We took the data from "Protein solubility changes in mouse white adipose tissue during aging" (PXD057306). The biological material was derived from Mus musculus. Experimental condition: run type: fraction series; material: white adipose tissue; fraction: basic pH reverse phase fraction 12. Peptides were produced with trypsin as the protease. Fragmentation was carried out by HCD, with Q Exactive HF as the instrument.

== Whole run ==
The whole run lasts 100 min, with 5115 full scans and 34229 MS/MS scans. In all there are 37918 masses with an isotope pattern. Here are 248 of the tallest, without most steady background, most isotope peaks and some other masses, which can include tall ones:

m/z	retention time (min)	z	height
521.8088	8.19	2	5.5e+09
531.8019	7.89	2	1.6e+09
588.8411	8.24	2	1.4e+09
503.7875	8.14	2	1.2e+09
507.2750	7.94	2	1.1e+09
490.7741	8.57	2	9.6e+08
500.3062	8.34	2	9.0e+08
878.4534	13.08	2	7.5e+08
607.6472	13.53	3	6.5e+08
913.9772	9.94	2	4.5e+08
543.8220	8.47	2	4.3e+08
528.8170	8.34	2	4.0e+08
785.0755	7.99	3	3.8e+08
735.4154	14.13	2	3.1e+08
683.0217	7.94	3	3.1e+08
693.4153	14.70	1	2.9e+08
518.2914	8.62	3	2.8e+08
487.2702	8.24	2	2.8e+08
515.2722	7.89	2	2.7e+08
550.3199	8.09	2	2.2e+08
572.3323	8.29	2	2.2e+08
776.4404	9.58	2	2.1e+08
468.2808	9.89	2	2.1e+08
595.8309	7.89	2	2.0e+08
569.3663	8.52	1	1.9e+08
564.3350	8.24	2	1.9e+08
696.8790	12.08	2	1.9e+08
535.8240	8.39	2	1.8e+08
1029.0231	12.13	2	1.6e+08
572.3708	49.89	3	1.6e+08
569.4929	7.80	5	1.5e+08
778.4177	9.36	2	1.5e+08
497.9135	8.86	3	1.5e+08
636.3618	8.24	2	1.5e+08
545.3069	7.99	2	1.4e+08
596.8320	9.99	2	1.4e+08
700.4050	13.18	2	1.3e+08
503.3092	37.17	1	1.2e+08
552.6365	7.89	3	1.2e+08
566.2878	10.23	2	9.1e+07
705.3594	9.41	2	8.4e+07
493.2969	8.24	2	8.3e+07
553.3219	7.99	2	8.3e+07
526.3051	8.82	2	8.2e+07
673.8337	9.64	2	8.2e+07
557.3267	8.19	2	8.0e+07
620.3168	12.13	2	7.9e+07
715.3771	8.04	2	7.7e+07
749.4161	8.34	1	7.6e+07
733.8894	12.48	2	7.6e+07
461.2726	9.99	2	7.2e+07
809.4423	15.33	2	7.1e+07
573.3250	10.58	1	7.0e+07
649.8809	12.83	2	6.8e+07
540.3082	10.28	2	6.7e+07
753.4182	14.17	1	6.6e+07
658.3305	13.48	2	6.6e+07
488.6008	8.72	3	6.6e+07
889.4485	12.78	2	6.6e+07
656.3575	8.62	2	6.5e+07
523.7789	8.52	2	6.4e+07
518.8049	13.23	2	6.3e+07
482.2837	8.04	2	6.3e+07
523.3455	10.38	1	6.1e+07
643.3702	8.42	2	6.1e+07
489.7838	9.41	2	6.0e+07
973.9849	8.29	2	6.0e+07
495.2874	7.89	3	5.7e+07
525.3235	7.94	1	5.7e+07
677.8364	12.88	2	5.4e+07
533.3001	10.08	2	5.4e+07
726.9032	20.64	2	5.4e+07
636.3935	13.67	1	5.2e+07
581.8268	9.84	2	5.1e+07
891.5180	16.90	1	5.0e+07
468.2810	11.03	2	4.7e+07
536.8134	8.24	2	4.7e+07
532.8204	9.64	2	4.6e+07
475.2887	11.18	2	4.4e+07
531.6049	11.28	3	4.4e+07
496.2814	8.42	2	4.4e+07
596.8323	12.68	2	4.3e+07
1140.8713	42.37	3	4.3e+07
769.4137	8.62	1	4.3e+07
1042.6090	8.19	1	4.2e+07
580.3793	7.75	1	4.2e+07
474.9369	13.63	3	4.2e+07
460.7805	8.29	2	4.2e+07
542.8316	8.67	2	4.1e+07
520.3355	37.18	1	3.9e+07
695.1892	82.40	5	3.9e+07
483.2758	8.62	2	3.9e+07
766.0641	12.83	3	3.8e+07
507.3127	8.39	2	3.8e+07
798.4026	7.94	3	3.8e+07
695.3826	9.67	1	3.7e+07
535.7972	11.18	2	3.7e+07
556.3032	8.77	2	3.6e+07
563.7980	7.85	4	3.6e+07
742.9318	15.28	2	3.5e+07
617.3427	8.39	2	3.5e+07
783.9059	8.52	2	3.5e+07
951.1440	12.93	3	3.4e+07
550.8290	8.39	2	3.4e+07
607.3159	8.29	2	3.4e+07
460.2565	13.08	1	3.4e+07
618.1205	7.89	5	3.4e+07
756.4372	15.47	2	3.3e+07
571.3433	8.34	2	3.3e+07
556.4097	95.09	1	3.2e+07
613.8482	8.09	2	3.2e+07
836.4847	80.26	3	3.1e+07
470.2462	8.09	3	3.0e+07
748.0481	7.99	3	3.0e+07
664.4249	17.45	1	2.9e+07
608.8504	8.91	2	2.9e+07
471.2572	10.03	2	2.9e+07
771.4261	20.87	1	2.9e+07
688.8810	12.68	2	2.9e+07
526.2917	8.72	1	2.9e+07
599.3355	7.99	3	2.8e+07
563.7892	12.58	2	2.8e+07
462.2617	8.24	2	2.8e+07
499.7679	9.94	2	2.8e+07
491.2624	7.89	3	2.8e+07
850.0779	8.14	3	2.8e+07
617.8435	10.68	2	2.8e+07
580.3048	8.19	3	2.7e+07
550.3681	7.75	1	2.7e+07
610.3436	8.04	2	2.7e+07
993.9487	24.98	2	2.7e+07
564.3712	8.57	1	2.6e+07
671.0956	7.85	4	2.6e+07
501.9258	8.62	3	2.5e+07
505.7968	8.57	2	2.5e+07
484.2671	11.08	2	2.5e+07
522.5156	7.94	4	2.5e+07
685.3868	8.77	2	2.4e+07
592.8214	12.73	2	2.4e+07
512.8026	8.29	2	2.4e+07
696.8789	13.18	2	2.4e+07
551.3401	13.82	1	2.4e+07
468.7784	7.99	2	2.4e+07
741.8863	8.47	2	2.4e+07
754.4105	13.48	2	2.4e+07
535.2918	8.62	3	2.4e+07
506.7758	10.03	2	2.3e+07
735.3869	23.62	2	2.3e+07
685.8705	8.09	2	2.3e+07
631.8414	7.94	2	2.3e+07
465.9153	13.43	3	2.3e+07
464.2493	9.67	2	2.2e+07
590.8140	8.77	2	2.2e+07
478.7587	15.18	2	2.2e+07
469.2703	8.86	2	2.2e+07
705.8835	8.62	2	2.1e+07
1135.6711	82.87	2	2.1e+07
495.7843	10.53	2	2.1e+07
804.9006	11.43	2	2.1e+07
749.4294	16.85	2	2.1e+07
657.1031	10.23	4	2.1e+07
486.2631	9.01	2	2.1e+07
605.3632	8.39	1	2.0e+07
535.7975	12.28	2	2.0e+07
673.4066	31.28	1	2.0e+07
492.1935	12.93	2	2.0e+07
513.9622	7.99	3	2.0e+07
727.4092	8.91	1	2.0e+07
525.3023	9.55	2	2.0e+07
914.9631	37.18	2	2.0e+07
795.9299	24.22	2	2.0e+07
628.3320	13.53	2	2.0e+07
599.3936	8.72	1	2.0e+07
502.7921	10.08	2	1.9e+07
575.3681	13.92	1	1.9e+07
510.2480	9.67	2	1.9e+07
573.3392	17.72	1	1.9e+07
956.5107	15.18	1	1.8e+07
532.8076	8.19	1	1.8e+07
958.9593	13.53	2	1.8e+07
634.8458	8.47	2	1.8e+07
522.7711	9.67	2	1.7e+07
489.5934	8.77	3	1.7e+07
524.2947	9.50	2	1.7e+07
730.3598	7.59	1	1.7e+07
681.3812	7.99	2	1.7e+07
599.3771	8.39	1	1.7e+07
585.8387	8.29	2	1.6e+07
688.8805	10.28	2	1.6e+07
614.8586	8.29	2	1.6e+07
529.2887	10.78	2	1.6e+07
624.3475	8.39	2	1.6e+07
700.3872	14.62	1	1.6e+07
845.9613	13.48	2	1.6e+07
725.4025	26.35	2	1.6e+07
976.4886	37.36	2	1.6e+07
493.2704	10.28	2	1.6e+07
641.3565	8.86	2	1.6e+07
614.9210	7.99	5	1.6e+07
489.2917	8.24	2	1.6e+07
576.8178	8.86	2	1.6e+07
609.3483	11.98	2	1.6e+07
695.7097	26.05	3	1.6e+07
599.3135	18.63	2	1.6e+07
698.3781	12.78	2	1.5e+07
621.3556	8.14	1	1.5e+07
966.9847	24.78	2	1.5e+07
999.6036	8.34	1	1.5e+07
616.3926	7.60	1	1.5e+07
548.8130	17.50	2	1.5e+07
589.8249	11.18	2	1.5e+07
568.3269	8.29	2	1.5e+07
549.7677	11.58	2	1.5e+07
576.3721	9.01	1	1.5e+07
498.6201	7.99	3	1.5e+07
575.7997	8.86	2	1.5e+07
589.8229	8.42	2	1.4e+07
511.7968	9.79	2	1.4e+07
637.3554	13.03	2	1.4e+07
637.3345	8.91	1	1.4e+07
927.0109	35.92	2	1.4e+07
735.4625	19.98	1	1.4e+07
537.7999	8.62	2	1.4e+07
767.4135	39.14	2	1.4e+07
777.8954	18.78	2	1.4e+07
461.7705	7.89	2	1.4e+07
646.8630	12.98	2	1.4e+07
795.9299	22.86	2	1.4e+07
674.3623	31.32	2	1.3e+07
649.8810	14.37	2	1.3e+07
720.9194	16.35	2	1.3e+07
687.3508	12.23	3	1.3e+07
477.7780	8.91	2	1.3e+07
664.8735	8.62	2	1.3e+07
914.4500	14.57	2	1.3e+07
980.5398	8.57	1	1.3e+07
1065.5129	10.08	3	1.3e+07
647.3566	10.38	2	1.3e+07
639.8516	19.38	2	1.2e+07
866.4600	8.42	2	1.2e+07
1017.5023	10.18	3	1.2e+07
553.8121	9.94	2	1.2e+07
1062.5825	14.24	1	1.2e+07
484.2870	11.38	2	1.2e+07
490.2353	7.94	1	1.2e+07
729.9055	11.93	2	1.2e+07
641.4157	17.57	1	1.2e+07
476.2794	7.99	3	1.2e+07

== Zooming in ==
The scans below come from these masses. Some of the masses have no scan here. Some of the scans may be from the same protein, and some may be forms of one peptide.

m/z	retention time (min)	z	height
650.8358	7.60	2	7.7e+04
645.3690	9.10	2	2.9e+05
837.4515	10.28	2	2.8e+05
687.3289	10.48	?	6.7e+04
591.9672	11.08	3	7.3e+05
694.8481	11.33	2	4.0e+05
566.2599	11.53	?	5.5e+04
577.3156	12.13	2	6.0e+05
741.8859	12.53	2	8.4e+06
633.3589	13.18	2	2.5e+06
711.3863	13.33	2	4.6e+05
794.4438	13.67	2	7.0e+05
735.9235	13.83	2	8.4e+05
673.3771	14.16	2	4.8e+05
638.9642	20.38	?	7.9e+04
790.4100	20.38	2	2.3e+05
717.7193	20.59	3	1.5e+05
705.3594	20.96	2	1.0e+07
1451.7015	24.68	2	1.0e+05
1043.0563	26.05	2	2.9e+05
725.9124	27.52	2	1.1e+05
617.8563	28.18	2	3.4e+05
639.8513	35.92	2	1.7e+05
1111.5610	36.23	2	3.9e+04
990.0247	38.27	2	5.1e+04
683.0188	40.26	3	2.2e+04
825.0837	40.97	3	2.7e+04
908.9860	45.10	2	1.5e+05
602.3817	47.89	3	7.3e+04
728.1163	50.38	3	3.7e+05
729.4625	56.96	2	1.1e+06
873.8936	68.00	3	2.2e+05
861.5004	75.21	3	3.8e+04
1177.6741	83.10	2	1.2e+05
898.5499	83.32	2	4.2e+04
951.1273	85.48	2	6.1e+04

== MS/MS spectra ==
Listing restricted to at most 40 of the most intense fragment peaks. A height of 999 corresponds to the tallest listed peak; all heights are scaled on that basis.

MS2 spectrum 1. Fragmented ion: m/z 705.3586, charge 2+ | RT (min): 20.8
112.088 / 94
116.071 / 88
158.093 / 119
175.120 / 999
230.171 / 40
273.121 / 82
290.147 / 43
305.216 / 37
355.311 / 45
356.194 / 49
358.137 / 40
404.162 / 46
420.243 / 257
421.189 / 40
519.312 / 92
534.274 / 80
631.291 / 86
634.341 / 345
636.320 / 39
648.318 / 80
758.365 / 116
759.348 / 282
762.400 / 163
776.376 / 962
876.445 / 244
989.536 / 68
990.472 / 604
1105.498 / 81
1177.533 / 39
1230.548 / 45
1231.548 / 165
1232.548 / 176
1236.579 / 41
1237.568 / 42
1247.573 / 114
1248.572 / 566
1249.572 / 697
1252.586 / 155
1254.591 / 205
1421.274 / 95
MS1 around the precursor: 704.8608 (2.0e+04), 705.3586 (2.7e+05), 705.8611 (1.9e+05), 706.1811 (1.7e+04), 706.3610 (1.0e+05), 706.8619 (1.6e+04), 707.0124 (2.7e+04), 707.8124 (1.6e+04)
Rank 1: [+304.2071]-DVDQNLMDR (prob. 99%)
Peak identities:
- immonium R-NH3, 112.088
- y1-NH3+, 158.093
- y1+, 175.120
- y2-NH3+, 273.121
- y2+, 290.147
- tag ion, 305.216
- internal QNL, 356.194
- internal DQN, 358.137
- y3-NH3+, 404.162
- b1+, 420.243
- y3+, 421.189
- b2+, 519.312
- y4+, 534.274
- y5-NH3+, 631.291
- b3+, 634.341
- y5+, 648.318
- y6-H2O+, 758.365
- y6-NH3+, 759.348
- b4+, 762.400
- y6+, 776.376
- b5+, 876.445
- b6+, 989.536
- y8+, 990.472

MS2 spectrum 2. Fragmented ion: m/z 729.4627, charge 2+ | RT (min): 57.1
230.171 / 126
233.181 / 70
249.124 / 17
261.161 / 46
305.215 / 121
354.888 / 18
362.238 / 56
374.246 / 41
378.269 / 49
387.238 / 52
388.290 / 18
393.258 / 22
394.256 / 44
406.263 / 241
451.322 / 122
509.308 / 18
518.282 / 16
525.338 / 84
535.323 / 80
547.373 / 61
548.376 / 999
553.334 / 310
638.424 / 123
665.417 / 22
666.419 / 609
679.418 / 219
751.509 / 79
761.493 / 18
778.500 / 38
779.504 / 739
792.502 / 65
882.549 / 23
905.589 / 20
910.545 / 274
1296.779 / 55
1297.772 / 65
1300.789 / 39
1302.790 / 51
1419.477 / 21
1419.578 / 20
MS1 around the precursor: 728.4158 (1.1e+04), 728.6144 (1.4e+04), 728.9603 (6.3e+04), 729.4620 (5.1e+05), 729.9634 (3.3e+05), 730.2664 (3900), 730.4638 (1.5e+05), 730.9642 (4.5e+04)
Rank 1: [+304.2071]-TFLLMPK[+304.2071] (prob. 99%)
Peak identities:
- internal FL, 261.161
- tag ion, 305.215
- internal FLL, 374.246
- a1+, 378.269
- b1+, 406.263
- y1+, 451.322
- a2+, 525.338
- b2-H2O+, 535.323
- y2+, 548.376
- b2+, 553.334
- a3+, 638.424
- b3+, 666.419
- y3+, 679.418
- a4+, 751.509
- b4-H2O+, 761.493
- b4+, 779.504
- y4+, 792.502
- a5+, 882.549
- y5+, 905.589
- b5+, 910.545

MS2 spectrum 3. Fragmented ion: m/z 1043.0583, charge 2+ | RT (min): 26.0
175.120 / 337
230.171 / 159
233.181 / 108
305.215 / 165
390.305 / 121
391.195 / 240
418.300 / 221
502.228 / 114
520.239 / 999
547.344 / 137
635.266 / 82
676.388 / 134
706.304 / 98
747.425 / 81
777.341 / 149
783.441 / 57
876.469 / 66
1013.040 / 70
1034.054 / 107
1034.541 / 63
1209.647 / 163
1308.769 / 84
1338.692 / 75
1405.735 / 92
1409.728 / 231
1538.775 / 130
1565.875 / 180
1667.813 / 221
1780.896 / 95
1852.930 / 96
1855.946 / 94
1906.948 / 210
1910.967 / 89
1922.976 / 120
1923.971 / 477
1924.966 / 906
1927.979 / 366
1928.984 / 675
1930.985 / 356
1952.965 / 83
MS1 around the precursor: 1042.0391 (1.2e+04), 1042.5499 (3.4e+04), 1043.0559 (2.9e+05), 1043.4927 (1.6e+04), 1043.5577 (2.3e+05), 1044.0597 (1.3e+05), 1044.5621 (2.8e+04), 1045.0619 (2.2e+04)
Rank 1: [+304.2071]-LEEAEK[+304.2071]AADESER (prob. 99%)
Peak identities:
- y1+, 175.120
- tag ion, 305.215
- a1+, 390.305
- y3+, 391.195
- b1+, 418.300
- y4-H2O+, 502.228
- y4+, 520.239
- b2+, 547.344
- y5+, 635.266
- b3+, 676.388
- y6+, 706.304
- b4+, 747.425
- y7+, 777.341
- b9++, 783.441
- b5+, 876.469
- precursor-H2O++, 1034.054
- precursor-NH3++, 1034.541
- y8+, 1209.647
- b6+, 1308.769
- y9+, 1338.692
- y10+, 1409.728
- y11+, 1538.775
- b9+, 1565.875
- y12+, 1667.813

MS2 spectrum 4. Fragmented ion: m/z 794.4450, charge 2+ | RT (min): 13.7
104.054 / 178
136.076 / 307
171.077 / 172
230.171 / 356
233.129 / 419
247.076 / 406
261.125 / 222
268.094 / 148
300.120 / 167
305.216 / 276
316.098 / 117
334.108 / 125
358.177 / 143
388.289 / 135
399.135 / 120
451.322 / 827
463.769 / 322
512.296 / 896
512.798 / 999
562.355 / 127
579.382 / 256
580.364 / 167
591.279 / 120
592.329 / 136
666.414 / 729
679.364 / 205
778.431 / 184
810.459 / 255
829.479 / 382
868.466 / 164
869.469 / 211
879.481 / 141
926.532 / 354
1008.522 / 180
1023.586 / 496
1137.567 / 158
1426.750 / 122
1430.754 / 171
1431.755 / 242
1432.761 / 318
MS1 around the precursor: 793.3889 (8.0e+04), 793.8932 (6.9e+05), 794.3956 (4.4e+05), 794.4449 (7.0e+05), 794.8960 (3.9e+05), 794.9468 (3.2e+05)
Rank 1: [+304.2071]-GTESVTEEK[+304.2071] (prob. 99%)
Peak identities:
- tag ion, 305.216
- y1+, 451.322
- y2-H2O+, 562.355
- y2+, 580.364
- b3+, 592.329
- b4+, 679.364
- b5+, 778.431
- y4+, 810.459
- b6+, 879.481
- b7+, 1008.522
- b8+, 1137.567

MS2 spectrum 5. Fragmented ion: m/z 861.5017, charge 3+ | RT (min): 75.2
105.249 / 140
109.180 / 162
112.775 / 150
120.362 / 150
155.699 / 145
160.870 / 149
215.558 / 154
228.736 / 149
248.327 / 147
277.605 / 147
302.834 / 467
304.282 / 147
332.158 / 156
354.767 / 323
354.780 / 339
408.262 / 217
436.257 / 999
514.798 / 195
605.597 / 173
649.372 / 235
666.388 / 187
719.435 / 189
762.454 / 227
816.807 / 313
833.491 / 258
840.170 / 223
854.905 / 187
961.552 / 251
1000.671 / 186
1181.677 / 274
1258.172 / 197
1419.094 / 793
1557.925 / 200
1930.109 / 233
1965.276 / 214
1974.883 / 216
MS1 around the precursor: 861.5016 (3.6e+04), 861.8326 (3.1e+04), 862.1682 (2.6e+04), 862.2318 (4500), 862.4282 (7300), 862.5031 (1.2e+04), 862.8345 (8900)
Rank 1: [+304.2071]-MVGGIAQIIAAQEEM[+15.9949]LRK[+304.2071] (prob. 90%)
Peak identities:
- a1+, 408.262
- b1+, 436.257
- b4+, 649.372
- b5+, 762.454
- b6+, 833.491
- precursor-CH4SO+++, 840.170
- b7+, 961.552

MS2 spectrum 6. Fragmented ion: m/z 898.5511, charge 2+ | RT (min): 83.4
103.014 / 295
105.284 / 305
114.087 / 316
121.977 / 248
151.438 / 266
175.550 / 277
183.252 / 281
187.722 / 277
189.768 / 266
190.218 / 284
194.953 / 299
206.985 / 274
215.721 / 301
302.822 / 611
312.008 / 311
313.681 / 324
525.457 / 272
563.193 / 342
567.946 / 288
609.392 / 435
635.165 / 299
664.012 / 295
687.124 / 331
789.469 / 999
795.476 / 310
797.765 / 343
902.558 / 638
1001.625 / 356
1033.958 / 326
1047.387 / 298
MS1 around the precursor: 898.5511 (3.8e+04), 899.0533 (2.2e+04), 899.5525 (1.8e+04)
Rank 1: [+304.2071]-ELLELVWGTK[+304.2071] (prob. 90%)
Peak identities:
- y3+, 609.392
- b4+, 789.469
- y4+, 795.476
- b5+, 902.558
- b6+, 1001.625

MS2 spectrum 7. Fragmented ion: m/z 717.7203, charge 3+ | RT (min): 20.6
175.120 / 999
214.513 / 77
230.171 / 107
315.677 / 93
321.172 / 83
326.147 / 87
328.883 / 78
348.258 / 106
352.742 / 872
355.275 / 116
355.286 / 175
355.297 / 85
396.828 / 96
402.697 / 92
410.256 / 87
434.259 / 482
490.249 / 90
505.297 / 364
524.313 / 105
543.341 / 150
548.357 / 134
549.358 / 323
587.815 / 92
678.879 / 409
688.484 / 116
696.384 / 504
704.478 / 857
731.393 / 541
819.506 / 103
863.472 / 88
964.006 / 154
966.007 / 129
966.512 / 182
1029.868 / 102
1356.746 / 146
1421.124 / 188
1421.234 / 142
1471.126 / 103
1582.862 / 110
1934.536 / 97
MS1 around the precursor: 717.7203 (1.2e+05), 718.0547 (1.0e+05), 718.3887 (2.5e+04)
Rank 1: [+304.2071]-EAPEPM[+15.9949]ELDDPK[+304.2071]R (prob. 99%)
Peak identities:
- y1+, 175.120
- y3++, 352.742
- y4++, 410.256
- b1+, 434.259
- b2+, 505.297
- y6++, 524.313
- precursor-CH4SO+++, 696.384
- y3+, 704.478
- b4+, 731.393
- y4+, 819.506
- y9-CH4SO+, 1356.746

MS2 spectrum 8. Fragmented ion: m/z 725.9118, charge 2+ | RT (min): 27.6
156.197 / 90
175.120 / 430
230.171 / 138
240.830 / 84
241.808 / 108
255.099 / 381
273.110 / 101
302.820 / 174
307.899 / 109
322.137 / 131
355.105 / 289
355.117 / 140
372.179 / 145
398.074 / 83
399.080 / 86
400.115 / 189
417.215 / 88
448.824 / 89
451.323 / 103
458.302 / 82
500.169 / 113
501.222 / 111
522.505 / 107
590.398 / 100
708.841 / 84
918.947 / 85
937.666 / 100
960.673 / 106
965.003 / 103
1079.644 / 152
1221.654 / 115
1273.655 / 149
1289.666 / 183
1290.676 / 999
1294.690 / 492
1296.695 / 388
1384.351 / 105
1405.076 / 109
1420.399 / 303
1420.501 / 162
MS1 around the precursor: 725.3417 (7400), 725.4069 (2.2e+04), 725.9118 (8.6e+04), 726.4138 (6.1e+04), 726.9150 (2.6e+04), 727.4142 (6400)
Rank 1: [+42.0106]-TEVEETLK[+304.2071]R (prob. 98%)
Peak identities:
- y1+, 175.120
- b2-H2O+, 255.099
- b2+, 273.110
- b3+, 372.179
- b4+, 501.222
- y2-NH3+, 590.398
- y6+, 1079.644

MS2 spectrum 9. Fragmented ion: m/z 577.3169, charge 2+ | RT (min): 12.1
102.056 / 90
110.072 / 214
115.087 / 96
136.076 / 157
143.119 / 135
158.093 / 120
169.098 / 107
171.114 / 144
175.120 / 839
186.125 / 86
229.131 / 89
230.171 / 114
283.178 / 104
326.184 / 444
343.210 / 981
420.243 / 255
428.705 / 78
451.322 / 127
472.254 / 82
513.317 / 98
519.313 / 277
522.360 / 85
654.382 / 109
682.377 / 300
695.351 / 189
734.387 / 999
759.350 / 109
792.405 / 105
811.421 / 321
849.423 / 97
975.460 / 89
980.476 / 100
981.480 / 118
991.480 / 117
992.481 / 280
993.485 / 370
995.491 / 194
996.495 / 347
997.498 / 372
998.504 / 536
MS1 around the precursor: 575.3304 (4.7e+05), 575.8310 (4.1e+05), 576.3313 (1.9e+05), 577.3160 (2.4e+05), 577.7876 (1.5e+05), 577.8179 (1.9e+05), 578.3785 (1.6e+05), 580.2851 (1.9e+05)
Rank 1: [+304.2071]-DVYEPAR (prob. 98%)
Peak identities:
- immonium E, 102.056
- immonium Y, 136.076
- y1-NH3+, 158.093
- internal PA, 169.098
- y1+, 175.120
- y2-NH3+, 229.131
- y3-NH3+, 326.184
- y3+, 343.210
- b1+, 420.243
- y4+, 472.254
- b2+, 519.313
- a3+, 654.382
- b3+, 682.377
- y6+, 734.387
- b4+, 811.421

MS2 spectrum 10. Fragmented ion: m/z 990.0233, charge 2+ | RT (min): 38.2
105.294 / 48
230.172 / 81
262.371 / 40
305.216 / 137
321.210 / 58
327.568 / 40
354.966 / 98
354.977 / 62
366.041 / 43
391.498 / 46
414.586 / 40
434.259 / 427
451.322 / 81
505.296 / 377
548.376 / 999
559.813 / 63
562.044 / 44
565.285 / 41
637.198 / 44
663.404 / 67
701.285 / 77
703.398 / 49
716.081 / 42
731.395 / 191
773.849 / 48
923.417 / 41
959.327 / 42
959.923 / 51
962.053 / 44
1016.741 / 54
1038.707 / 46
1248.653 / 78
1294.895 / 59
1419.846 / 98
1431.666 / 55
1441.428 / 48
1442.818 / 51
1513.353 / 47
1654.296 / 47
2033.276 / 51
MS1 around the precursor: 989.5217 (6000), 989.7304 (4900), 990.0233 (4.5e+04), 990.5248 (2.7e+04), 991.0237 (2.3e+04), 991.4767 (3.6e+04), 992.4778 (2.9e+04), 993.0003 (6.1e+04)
Against scan 7, this peptide measures about 172.11 Da lighter. Recurring here: scan 7's b1+, b2+ and b4+.
Rank 1: [+304.2071]-EAPEPMELDDPK[+304.2071] (prob. 99%)
Peak identities:
- tag ion, 305.216
- b1+, 434.259
- y1+, 451.322
- b2+, 505.296
- y2+, 548.376
- y3+, 663.404
- internal PMELDD, 701.285
- a4+, 703.398
- b4+, 731.395
- y8+, 1248.653
- b10+, 1431.666

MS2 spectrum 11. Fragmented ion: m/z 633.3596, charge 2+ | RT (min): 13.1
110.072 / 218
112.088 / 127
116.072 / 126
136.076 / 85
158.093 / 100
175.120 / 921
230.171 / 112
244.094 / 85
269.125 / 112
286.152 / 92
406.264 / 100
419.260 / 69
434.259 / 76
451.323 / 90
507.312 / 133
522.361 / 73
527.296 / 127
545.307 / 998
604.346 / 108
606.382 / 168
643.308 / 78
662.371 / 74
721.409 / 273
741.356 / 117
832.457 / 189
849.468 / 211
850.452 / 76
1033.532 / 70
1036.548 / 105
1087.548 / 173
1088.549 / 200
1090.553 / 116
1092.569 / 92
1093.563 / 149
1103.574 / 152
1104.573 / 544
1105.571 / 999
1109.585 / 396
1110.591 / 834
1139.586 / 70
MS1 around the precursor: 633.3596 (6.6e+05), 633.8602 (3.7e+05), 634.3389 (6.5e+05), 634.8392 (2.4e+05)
Rank 1: [+304.2071]-TTVDQIER (prob. 99%)
Peak identities:
- immonium R-NH3, 112.088
- y1-NH3+, 158.093
- y1+, 175.120
- y2-H2O+, 286.152
- b1+, 406.264
- b2+, 507.312
- y4-H2O+, 527.296
- y4+, 545.307
- b3+, 606.382
- y5-NH3+, 643.308
- b4+, 721.409
- b5+, 849.468

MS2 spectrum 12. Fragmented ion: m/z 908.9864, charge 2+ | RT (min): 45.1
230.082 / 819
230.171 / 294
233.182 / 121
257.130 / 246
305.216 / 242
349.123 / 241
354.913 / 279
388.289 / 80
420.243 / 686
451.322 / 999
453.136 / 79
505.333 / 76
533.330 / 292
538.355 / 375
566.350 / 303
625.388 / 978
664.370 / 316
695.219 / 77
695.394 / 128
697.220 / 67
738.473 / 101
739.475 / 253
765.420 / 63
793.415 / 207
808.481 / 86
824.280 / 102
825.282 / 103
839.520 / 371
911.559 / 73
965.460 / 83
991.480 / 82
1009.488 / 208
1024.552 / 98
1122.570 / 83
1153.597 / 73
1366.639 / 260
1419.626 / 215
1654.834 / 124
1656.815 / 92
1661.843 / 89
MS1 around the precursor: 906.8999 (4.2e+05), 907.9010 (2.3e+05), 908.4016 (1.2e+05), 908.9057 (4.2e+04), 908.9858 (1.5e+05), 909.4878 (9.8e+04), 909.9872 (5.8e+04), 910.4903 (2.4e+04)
Rank 1: [+304.2071]-DIMEDTIEDK[+304.2071] (prob. 99%)
Peak identities:
- tag ion, 305.216
- b1+, 420.243
- y1+, 451.322
- a2+, 505.333
- b2+, 533.330
- y2+, 566.350
- b3+, 664.370
- y3+, 695.394
- a4+, 765.420
- b4+, 793.415
- y4+, 808.481
- b6-H2O+, 991.480
- b6+, 1009.488
- y6+, 1024.552
- b7+, 1122.570
- y7+, 1153.597
- b9+, 1366.639

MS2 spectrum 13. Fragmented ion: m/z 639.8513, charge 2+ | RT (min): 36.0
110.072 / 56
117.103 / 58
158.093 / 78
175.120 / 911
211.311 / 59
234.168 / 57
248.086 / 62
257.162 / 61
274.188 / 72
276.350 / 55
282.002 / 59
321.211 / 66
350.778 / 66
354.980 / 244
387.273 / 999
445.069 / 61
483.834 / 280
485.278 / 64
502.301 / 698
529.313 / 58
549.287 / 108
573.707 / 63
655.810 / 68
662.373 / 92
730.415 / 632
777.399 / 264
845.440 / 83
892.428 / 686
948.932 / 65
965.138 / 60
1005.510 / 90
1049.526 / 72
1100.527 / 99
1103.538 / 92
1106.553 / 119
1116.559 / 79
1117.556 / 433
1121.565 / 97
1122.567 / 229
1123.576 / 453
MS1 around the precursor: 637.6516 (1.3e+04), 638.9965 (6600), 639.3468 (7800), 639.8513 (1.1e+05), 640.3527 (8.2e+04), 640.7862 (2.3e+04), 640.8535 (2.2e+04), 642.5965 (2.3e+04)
Rank 1: [+304.2071]-EDLDDLVR (prob. 99%)
Peak identities:
- y1-NH3+, 158.093
- y1+, 175.120
- y2-NH3+, 257.162
- y2+, 274.188
- y3+, 387.273
- y4-NH3+, 485.278
- y4+, 502.301
- b2+, 549.287
- b3+, 662.373
- y6+, 730.415
- b4+, 777.399
- y7+, 845.440
- b5+, 892.428
- b6+, 1005.510

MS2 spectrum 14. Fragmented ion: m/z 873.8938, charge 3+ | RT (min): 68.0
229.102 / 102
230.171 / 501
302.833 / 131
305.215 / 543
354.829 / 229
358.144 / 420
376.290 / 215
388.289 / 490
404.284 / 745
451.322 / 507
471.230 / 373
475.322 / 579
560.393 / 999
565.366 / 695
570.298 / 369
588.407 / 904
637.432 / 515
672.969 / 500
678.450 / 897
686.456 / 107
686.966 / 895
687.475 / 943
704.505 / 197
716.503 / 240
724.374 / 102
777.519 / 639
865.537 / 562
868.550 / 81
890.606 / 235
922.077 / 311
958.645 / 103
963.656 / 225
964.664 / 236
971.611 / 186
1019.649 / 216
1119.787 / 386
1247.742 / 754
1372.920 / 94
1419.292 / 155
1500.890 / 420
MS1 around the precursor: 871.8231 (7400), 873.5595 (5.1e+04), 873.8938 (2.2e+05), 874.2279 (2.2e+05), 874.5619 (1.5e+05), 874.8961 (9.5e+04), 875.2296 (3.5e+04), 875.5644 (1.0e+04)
Rank 1: [+304.2071]-VAIVK[+304.2071]PGVPMEIVLNK[+304.2071] (prob. 99%)
Peak identities:
- internal PM, 229.102
- tag ion, 305.215
- internal PME, 358.144
- a1+, 376.290
- b1+, 404.284
- y1+, 451.322
- internal PMEI, 471.230
- b2+, 475.322
- b5++, 560.393
- y2+, 565.366
- internal PMEIV, 570.298
- b3+, 588.407
- b7++, 637.432
- y3+, 678.450
- internal VK[+304.2071]PG, 686.456
- b8++, 686.966
- b4+, 687.475
- internal AIVK[+304.2071], 716.503
- y4+, 777.519
- b11++, 865.537
- y5+, 890.606
- b12++, 922.077
- b13++, 971.611
- y6+, 1019.649
- b5+, 1119.787
- y8+, 1247.742
- b8+, 1372.920
- y11+, 1500.890

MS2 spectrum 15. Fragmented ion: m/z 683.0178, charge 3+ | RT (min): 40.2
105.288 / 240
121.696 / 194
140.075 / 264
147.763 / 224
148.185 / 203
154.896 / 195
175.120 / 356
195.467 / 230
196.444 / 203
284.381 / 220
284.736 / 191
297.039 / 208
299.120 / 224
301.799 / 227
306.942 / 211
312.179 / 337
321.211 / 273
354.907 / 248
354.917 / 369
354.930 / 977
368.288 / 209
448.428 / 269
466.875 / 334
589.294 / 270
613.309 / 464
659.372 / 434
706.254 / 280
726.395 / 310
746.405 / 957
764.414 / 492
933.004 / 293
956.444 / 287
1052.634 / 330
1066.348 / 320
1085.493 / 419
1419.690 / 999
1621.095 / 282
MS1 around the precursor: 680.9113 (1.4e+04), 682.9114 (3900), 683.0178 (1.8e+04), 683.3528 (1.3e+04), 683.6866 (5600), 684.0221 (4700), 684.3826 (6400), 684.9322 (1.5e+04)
Rank 1: [+304.2071]-DGLSSVVEDDLATEHR (prob. 90%)
Peak identities:
- y1+, 175.120
- y2+, 312.179
- y5+, 613.309
- b4-H2O+, 659.372
- y6+, 726.395
- b5-H2O+, 746.405
- b5+, 764.414
- y8+, 956.444
- y9+, 1085.493

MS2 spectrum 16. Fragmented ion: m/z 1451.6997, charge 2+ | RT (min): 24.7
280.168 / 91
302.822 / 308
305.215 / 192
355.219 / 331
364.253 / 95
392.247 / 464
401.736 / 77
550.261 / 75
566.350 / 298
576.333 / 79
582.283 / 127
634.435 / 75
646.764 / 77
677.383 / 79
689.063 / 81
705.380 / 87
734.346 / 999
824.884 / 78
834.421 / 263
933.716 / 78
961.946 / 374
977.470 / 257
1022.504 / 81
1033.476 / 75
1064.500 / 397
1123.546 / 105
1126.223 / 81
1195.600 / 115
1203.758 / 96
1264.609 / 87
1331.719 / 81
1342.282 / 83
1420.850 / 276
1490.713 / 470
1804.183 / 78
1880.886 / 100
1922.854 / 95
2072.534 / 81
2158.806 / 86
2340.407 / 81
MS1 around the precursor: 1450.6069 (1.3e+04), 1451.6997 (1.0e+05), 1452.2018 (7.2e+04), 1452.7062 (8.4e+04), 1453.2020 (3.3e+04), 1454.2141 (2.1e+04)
Rank 1: [+304.2071]-SPSEESTTTTSPESISGSVPSSGSSGR (prob. 90%)
Peak identities:
- tag ion, 305.215
- a1+, 364.253
- b1+, 392.247
- y6+, 550.261
- b3+, 576.333
- a4+, 677.383
- b4+, 705.380
- y8+, 734.346
- b5+, 834.421
- y11+, 977.470
- b7+, 1022.504
- y12+, 1064.500
- b8+, 1123.546
- y14+, 1264.609
- y16+, 1490.713
- y20+, 1880.886

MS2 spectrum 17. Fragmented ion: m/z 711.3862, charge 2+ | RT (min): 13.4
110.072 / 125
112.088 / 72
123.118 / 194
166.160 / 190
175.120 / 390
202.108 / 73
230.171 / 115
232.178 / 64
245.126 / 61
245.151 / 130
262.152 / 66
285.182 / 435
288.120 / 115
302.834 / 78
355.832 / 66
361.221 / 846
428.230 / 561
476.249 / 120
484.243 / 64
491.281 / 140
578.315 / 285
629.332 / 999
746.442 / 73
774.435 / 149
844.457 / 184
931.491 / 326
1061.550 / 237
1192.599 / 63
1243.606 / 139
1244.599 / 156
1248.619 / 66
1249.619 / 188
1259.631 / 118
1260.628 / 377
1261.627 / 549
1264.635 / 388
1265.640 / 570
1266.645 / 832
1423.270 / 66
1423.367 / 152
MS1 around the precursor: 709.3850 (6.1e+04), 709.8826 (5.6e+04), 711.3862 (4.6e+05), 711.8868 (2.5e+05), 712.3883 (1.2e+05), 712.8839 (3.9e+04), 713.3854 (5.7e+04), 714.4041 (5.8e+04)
Rank 1: [+304.2071]-GESPVTADVSR (prob. 99%)
Peak identities:
- immonium R-NH3, 112.088
- y1+, 175.120
- y2-NH3+, 245.126
- y2+, 262.152
- internal TAD, 288.120
- y3+, 361.221
- y4+, 476.249
- internal PVTAD, 484.243
- b2+, 491.281
- b3+, 578.315
- a5+, 746.442
- b5+, 774.435
- y8+, 844.457
- y9+, 931.491
- b8+, 1061.550

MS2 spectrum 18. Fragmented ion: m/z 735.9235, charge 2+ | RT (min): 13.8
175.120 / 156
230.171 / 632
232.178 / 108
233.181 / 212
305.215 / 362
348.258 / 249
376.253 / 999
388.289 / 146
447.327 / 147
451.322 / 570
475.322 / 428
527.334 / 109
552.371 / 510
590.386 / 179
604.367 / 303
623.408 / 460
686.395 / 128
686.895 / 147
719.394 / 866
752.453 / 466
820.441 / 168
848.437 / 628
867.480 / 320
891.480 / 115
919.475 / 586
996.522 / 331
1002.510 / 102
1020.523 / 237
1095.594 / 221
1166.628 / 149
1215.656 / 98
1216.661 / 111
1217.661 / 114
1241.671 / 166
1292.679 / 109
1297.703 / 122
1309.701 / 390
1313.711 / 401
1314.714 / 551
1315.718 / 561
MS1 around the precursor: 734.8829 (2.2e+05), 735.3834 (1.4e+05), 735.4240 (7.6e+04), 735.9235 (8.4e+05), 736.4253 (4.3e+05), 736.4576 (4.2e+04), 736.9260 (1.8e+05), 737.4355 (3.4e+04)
Rank 1: [+304.2071]-AVEDEATK[+304.2071] (prob. 99%)
Peak identities:
- tag ion, 305.215
- a1+, 348.258
- b1+, 376.253
- a2+, 447.327
- y1+, 451.322
- b2+, 475.322
- y2+, 552.371
- b3+, 604.367
- y3+, 623.408
- b4+, 719.394
- y4+, 752.453
- a5+, 820.441
- b5+, 848.437
- y5+, 867.480
- a6+, 891.480
- b6+, 919.475
- y6+, 996.522
- b7-H2O+, 1002.510
- b7+, 1020.523
- y7+, 1095.594

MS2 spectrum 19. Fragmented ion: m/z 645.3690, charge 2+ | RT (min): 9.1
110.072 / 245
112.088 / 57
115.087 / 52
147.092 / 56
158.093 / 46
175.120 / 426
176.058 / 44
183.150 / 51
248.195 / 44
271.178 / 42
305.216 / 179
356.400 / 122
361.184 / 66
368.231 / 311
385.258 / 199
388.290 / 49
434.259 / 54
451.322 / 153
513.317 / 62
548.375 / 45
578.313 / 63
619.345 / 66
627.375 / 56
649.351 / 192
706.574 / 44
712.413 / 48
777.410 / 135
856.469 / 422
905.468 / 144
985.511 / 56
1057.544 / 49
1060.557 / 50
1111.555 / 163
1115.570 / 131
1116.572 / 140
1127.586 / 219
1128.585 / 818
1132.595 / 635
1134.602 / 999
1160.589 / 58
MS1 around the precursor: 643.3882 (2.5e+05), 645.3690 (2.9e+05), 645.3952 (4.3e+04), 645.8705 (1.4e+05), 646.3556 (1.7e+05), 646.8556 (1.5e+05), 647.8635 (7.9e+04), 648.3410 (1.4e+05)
Rank 1: [+304.2071]-EGSAQQPLR (prob. 90%)
Peak identities:
- immonium R-NH3, 112.088
- y1-NH3+, 158.093
- y1+, 175.120
- y2-NH3+, 271.178
- tag ion, 305.216
- y3-NH3+, 368.231
- y3+, 385.258
- b1+, 434.259
- y4+, 513.317
- b3+, 578.313
- b4+, 649.351
- y6+, 712.413
- b5+, 777.410
- y8+, 856.469
- b6+, 905.468

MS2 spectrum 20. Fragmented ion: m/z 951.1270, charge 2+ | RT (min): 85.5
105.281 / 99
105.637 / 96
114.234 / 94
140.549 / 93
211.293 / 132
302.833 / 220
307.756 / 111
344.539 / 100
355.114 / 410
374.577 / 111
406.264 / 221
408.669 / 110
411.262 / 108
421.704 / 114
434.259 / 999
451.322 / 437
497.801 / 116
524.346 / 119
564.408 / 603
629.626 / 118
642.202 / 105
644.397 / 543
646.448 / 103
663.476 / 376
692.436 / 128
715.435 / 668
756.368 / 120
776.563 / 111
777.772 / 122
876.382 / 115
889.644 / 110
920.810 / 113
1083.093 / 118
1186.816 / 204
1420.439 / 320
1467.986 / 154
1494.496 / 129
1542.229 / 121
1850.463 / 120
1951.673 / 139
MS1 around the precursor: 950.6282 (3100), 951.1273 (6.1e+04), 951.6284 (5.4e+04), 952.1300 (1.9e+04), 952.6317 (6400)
Rank 1: [+304.2071]-EPLAPSLLLVLK[+304.2071] (prob. 99%)
Peak identities:
- a1+, 406.264
- internal PSLL, 411.262
- b1+, 434.259
- y1+, 451.322
- internal PSLLL, 524.346
- y2+, 564.408
- b3+, 644.397
- y3-NH3+, 646.448
- y3+, 663.476
- b4+, 715.435
- y4+, 776.563
- y5+, 889.644
- y8+, 1186.816
- y11+, 1467.986

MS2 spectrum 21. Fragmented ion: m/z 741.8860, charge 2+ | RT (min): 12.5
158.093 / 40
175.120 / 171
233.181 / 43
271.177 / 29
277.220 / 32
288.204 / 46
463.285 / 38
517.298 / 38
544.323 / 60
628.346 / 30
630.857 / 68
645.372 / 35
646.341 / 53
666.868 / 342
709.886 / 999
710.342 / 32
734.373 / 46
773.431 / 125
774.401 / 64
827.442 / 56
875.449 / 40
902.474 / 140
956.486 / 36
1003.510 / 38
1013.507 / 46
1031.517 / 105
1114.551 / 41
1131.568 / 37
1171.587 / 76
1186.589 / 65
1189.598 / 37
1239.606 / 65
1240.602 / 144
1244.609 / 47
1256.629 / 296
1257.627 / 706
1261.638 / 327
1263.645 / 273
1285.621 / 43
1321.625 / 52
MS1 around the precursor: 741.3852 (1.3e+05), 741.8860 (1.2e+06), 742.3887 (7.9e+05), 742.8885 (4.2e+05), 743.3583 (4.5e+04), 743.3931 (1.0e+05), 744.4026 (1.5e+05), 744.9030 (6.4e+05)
Rank 1: [+304.2071]-M[+15.9949]EEQTQQIR (prob. 99%)
Peak identities:
- y1-NH3+, 158.093
- y1+, 175.120
- y2-NH3+, 271.177
- y2+, 288.204
- b2-CH4SO+, 517.298
- y4+, 544.323
- y5-NH3+, 628.346
- y5+, 645.372
- b3-CH4SO+, 646.341
- precursor-CH4SO++, 709.886
- b3+, 710.342
- y6+, 773.431
- b4-CH4SO+, 774.401
- b5-CH4SO+, 875.449
- y7+, 902.474
- b6-CH4SO+, 1003.510
- y8-H2O+, 1013.507
- y8+, 1031.517
- b7-CH4SO+, 1131.568

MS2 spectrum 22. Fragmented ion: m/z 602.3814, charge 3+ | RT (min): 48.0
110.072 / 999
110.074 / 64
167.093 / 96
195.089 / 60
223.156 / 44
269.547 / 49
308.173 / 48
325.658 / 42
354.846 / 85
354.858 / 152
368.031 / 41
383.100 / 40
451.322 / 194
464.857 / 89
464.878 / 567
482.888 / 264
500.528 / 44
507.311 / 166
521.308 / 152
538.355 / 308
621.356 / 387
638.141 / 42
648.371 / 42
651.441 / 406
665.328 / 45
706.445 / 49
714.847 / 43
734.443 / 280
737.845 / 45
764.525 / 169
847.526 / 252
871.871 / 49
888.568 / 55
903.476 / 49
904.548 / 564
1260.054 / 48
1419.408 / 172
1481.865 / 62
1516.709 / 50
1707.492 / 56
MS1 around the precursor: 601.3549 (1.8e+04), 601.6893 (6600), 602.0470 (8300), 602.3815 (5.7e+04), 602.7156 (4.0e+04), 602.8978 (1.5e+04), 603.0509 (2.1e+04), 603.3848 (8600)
Rank 1: [+304.2071]-TNTLLGHLISK[+304.2071] (prob. 98%)
Peak identities:
- immonium H, 110.072
- internal GH-CO, 167.093
- internal GH, 195.089
- internal LGH, 308.173
- y1+, 451.322
- b7++, 521.308
- y2+, 538.355
- b3+, 621.356
- y3+, 651.441
- a4+, 706.445
- b4+, 734.443
- y4+, 764.525
- b5+, 847.526
- b6+, 904.548

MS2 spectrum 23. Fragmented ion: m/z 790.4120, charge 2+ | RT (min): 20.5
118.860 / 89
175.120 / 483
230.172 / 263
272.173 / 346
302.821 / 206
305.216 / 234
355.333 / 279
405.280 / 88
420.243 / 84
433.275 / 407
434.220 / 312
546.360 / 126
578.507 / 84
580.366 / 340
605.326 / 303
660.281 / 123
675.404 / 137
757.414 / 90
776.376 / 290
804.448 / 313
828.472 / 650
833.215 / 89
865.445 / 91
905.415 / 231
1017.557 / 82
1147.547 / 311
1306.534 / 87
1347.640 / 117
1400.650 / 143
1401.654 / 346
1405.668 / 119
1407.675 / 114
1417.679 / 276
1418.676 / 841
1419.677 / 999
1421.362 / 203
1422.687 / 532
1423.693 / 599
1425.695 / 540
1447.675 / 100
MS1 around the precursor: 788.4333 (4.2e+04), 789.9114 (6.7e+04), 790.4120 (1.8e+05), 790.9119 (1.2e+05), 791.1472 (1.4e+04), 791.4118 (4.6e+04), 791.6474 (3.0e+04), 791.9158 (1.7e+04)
Rank 1: [+304.2071]-QIEEVNEQMR (prob. 99%)
Peak identities:
- y1+, 175.120
- tag ion, 305.216
- a1+, 405.280
- b1+, 433.275
- y3+, 434.220
- b2+, 546.360
- y5-NH3+, 660.281
- b3+, 675.404
- y6+, 776.376
- b4+, 804.448
- y7+, 905.415
- b6+, 1017.557
- y9+, 1147.547

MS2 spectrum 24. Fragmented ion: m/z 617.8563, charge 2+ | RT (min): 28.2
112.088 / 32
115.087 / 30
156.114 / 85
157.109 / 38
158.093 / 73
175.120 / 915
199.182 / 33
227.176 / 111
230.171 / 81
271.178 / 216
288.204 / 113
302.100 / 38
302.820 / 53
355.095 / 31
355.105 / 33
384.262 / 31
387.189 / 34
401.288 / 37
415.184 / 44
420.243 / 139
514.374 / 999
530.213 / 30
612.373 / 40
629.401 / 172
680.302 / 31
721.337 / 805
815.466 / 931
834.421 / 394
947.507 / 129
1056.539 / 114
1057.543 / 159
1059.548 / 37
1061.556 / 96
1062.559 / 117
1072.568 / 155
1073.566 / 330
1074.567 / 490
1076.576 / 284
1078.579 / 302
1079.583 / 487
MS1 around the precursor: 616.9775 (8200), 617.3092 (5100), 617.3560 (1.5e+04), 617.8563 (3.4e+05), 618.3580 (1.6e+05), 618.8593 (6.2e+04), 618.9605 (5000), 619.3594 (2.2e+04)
Rank 1: [+304.2071]-DGEDIILR (prob. 99%)
Peak identities:
- immonium R-NH3, 112.088
- y1-H2O+, 157.109
- y1-NH3+, 158.093
- y1+, 175.120
- internal II-CO, 199.182
- internal II, 227.176
- y2-NH3+, 271.178
- y2+, 288.204
- internal GED, 302.100
- y3-NH3+, 384.262
- y3+, 401.288
- internal GEDI, 415.184
- b1+, 420.243
- y4+, 514.374
- y5-NH3+, 612.373
- y5+, 629.401
- b4+, 721.337
- y7+, 815.466
- b5+, 834.421
- b6+, 947.507

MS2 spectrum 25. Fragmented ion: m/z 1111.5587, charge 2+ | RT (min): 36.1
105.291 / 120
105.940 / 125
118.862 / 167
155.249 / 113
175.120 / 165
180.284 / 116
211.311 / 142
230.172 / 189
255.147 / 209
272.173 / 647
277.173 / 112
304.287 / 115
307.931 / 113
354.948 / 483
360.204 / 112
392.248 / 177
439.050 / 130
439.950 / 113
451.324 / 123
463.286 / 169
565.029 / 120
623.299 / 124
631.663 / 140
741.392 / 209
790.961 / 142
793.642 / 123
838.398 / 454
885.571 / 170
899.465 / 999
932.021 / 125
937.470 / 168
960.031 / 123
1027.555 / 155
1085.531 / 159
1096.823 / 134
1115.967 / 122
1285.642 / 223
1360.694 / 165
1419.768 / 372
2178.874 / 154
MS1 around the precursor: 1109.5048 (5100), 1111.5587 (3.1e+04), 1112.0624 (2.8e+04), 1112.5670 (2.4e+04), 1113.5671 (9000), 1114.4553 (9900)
Rank 1: [+304.2071]-SAMEDVTVADASPATAEPR (prob. 99%)
Peak identities:
- y1+, 175.120
- y2-NH3+, 255.147
- y2+, 272.173
- b1+, 392.248
- b2+, 463.286
- y7+, 741.392
- b5+, 838.398
- y9+, 899.465
- b6+, 937.470
- y11+, 1085.531
- y13+, 1285.642

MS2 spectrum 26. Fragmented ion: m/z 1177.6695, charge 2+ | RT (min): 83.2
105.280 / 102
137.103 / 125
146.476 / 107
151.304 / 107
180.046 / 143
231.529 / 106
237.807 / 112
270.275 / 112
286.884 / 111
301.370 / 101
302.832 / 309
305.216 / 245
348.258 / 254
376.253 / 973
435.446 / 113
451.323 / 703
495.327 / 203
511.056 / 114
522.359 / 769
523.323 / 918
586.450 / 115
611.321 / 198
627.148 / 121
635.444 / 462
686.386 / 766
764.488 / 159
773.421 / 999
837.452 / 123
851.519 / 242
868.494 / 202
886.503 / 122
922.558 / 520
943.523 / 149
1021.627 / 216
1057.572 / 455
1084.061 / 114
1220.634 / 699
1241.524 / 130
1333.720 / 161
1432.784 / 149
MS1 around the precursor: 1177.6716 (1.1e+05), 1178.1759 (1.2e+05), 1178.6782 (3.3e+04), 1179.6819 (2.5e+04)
Rank 1: [+304.2071]-AFYSLGNYLVASEIAK[+304.2071] (prob. 99%)
Peak identities:
- tag ion, 305.216
- a1+, 348.258
- b1+, 376.253
- y1+, 451.323
- a2+, 495.327
- y2+, 522.359
- b2+, 523.323
- y3+, 635.444
- b3+, 686.386
- y4+, 764.488
- b4+, 773.421
- y5+, 851.519
- b5-H2O+, 868.494
- b5+, 886.503
- y6+, 922.558
- b6+, 943.523
- y7+, 1021.627
- b7+, 1057.572
- b8+, 1220.634
- b9+, 1333.720
- b10+, 1432.784

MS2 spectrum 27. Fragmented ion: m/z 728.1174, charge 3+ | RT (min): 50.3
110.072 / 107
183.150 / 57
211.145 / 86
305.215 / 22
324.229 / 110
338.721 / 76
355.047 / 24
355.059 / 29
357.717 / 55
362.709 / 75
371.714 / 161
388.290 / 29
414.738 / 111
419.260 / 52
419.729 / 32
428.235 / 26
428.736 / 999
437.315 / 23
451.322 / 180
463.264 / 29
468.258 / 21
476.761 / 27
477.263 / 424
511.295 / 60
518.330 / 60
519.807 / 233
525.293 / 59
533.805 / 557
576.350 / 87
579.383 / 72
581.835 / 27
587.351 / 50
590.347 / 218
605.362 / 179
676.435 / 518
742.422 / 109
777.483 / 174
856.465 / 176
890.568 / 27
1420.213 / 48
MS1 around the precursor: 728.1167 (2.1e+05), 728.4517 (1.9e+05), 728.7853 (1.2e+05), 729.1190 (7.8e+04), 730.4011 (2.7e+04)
Rank 1: [+304.2071]-NVSHNPLLLLTPQK[+304.2071] (prob. 99%)
Peak identities:
- immonium H, 110.072
- internal PL-CO, 183.150
- internal PL, 211.145
- tag ion, 305.215
- internal PLL, 324.229
- y3++, 338.721
- b4-H2O++, 362.709
- b4++, 371.714
- b1+, 419.260
- b5-H2O++, 419.729
- b5++, 428.736
- internal PLLL, 437.315
- y1+, 451.322
- b6-H2O++, 468.258
- b6++, 477.263
- b2+, 518.330
- b7-NH3++, 525.293
- b7++, 533.805
- y2+, 579.383
- b8-NH3++, 581.835
- b3-H2O+, 587.351
- b8++, 590.347
- b3+, 605.362
- y3+, 676.435
- b4+, 742.422
- y4+, 777.483
- b5+, 856.465
- y5+, 890.568

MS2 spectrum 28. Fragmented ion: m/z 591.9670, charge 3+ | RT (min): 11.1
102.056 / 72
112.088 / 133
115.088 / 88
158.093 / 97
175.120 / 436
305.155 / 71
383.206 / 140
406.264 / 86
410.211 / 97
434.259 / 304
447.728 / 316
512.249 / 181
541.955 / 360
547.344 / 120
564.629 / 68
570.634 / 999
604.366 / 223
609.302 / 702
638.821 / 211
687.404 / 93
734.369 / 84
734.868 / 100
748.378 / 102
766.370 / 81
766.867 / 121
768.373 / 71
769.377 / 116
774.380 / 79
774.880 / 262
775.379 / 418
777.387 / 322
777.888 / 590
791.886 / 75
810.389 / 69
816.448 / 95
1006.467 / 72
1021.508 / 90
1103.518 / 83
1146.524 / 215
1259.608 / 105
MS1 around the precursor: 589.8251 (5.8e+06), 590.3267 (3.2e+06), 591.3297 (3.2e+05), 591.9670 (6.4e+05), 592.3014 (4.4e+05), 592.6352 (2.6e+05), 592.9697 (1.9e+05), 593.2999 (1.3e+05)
Rank 1: [+304.2071]-ELGM[+15.9949]EERPYSSR (prob. 99%)
Peak identities:
- immonium E, 102.056
- immonium R-NH3, 112.088
- y1-NH3+, 158.093
- y1+, 175.120
- y5++, 305.155
- y6++, 383.206
- a1+, 406.264
- b1+, 434.259
- y7++, 447.728
- y4+, 512.249
- b2+, 547.344
- precursor-CH4SO+++, 570.634
- b3+, 604.366
- y5+, 609.302
- b4-CH4SO+, 687.404
- y6-NH3+, 748.378
- b5-CH4SO+, 816.448
- y8-NH3+, 1006.467

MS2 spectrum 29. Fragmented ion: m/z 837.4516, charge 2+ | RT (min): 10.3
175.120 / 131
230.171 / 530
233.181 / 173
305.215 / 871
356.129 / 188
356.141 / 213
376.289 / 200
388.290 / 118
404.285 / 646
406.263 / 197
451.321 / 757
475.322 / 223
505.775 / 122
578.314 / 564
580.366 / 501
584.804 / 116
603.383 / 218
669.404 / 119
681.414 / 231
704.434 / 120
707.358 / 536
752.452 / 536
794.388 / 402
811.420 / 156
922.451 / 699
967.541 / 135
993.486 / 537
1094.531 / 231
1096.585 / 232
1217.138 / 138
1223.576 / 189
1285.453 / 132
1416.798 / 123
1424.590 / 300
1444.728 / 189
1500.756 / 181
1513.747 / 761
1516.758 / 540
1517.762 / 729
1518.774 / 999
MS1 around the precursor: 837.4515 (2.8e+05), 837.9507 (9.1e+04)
Rank 1: [+304.2071]-TGDESQATEK[+304.2071] (prob. 99%)
Peak identities:
- tag ion, 305.215
- b1+, 406.263
- y1+, 451.321
- b3+, 578.314
- y2+, 580.366
- y3+, 681.414
- b4+, 707.358
- y4+, 752.452
- b5+, 794.388
- b6+, 922.451
- y6+, 967.541
- b7+, 993.486
- b8+, 1094.531
- y7+, 1096.585
- b9+, 1223.576

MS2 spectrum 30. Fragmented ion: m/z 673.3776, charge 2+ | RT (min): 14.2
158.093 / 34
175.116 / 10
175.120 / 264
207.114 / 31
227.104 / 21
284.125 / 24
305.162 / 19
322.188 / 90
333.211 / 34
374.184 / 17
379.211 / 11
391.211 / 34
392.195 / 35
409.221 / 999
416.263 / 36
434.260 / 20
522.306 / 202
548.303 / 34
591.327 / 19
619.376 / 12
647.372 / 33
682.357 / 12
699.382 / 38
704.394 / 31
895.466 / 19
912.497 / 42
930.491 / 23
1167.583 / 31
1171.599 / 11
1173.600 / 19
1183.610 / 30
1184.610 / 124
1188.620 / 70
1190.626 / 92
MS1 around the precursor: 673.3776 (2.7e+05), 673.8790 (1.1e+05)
Rank 1: [+304.2071]-ENVGPELQR (prob. 99%)
Peak identities:
- y1-NH3+, 158.093
- y1+, 175.120
- internal GPE, 284.125
- y3+, 416.263
- b1+, 434.260
- b2+, 548.303
- a3+, 619.376
- b3+, 647.372
- y6-NH3+, 682.357
- y6+, 699.382
- b4+, 704.394
- y8-NH3+, 895.466
- y8+, 912.497
- b6+, 930.491

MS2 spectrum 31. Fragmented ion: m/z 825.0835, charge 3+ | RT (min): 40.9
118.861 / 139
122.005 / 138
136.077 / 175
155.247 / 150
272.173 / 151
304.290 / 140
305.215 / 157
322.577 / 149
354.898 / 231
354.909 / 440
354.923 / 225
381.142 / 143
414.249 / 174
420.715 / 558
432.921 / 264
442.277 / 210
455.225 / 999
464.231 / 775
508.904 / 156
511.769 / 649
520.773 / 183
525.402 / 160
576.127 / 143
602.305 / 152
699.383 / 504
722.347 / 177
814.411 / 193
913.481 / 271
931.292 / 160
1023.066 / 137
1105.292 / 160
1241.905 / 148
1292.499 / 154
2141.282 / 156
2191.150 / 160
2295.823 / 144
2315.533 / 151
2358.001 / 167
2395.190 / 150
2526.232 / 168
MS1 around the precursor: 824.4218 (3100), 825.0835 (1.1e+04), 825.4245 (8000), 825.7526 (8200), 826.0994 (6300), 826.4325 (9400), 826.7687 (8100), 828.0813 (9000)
Rank 1: [+304.2071]-HPDADSLYVEEVDVGEAAPR (prob. 99%)
Peak identities:
- immonium Y, 136.077
- y2+, 272.173
- tag ion, 305.215
- y4+, 414.249
- b5++, 420.715
- b1+, 442.277
- b6-H2O++, 455.225
- b6++, 464.231
- b7-H2O++, 511.769
- b7++, 520.773
- b8++, 602.305
- y7+, 699.383
- y8+, 814.411
- y9+, 913.481

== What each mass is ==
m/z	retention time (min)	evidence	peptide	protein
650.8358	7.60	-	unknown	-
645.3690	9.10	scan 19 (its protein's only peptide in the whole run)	[+304.2071]-EGSAQQPLR	Pirb (rests on one peptide)
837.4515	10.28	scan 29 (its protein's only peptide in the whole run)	[+304.2071]-TGDESQATEK[+304.2071]	Afm (rests on one peptide)
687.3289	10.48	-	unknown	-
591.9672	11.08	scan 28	[+304.2071]-ELGM[+15.9949]EERPYSSR	Adprs
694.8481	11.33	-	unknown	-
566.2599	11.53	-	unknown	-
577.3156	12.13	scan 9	[+304.2071]-DVYEPAR	Adprs
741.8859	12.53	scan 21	[+304.2071]-M[+15.9949]EEQTQQIR	Apoe
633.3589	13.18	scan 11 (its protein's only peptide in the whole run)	[+304.2071]-TTVDQIER	Eppk1 (rests on one peptide)
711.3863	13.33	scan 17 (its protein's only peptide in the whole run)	[+304.2071]-GESPVTADVSR	Stim2 (rests on one peptide)
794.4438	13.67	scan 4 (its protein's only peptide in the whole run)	[+304.2071]-GTESVTEEK[+304.2071]	Stat6 (rests on one peptide)
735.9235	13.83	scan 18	[+304.2071]-AVEDEATK[+304.2071]	Tln1
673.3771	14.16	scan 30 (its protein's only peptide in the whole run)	[+304.2071]-ENVGPELQR	Xpnpep2 (rests on one peptide)
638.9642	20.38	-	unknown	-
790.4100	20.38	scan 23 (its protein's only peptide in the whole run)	[+304.2071]-QIEEVNEQMR	Dnajc2 (rests on one peptide)
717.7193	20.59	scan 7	[+304.2071]-EAPEPM[+15.9949]ELDDPK[+304.2071]R	Stat1
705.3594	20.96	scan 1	[+304.2071]-DVDQNLMDR	Lamc1
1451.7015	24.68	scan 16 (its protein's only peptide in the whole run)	[+304.2071]-SPSEESTTTTSPESISGSVPSSGSSGR	Rad23a (rests on one peptide)
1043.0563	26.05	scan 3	[+304.2071]-LEEAEK[+304.2071]AADESER	Tpm2 (or a close relative)
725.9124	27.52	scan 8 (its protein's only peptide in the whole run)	[+42.0106]-TEVEETLK[+304.2071]R	Dynlrb2 (rests on one peptide)
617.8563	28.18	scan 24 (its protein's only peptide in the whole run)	[+304.2071]-DGEDIILR	Ccm2 (rests on one peptide)
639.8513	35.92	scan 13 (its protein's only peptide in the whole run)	[+304.2071]-EDLDDLVR	Dcxr (rests on one peptide)
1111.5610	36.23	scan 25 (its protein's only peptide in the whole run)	[+304.2071]-SAMEDVTVADASPATAEPR	Akap13 (rests on one peptide)
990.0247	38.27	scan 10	[+304.2071]-EAPEPMELDDPK[+304.2071]	Stat1
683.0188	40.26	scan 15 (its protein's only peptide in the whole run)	[+304.2071]-DGLSSVVEDDLATEHR	Fam20c (rests on one peptide)
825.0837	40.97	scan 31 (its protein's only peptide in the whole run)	[+304.2071]-HPDADSLYVEEVDVGEAAPR	Aimp1 (rests on one peptide)
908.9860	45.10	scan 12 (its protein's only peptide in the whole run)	[+304.2071]-DIMEDTIEDK[+304.2071]	Stxbp1 (rests on one peptide)
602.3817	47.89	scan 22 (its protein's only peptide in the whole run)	[+304.2071]-TNTLLGHLISK[+304.2071]	Lama3 (rests on one peptide)
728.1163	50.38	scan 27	[+304.2071]-NVSHNPLLLLTPQK[+304.2071]	Pla2g4a
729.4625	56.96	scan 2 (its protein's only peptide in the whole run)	[+304.2071]-TFLLMPK[+304.2071]	Slc43a3 (rests on one peptide)
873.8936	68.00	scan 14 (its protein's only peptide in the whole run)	[+304.2071]-VAIVK[+304.2071]PGVPMEIVLNK[+304.2071]	Hyou1 (rests on one peptide)
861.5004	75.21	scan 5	[+304.2071]-MVGGIAQIIAAQEEM[+15.9949]LRK[+304.2071]	Tln1
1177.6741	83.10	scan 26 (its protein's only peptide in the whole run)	[+304.2071]-AFYSLGNYLVASEIAK[+304.2071]	Cmpk2 (rests on one peptide)
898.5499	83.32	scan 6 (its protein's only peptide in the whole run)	[+304.2071]-ELLELVWGTK[+304.2071]	Mindy3 (rests on one peptide)
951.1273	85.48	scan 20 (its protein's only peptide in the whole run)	[+304.2071]-EPLAPSLLLVLK[+304.2071]	Ppip5k1 (rests on one peptide)

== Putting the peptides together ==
- Scans 5 and 18: 2 peptides of Talin-1 (Tln1, P26039). These scans cover residues 2134-2141 and 2494-2511 of its 2541 residues.
- Scans 7 and 10: 2 peptides of Signal transducer and activator of transcription 1 (Stat1, P42225). These scans cover residues 686-698 of its 749 residues.
- Scans 9 and 28: 2 peptides of ADP-ribosylhydrolase ARH3 (Adprs, Q8CG72). These scans cover residues 140-146 and 240-251 of its 370 residues.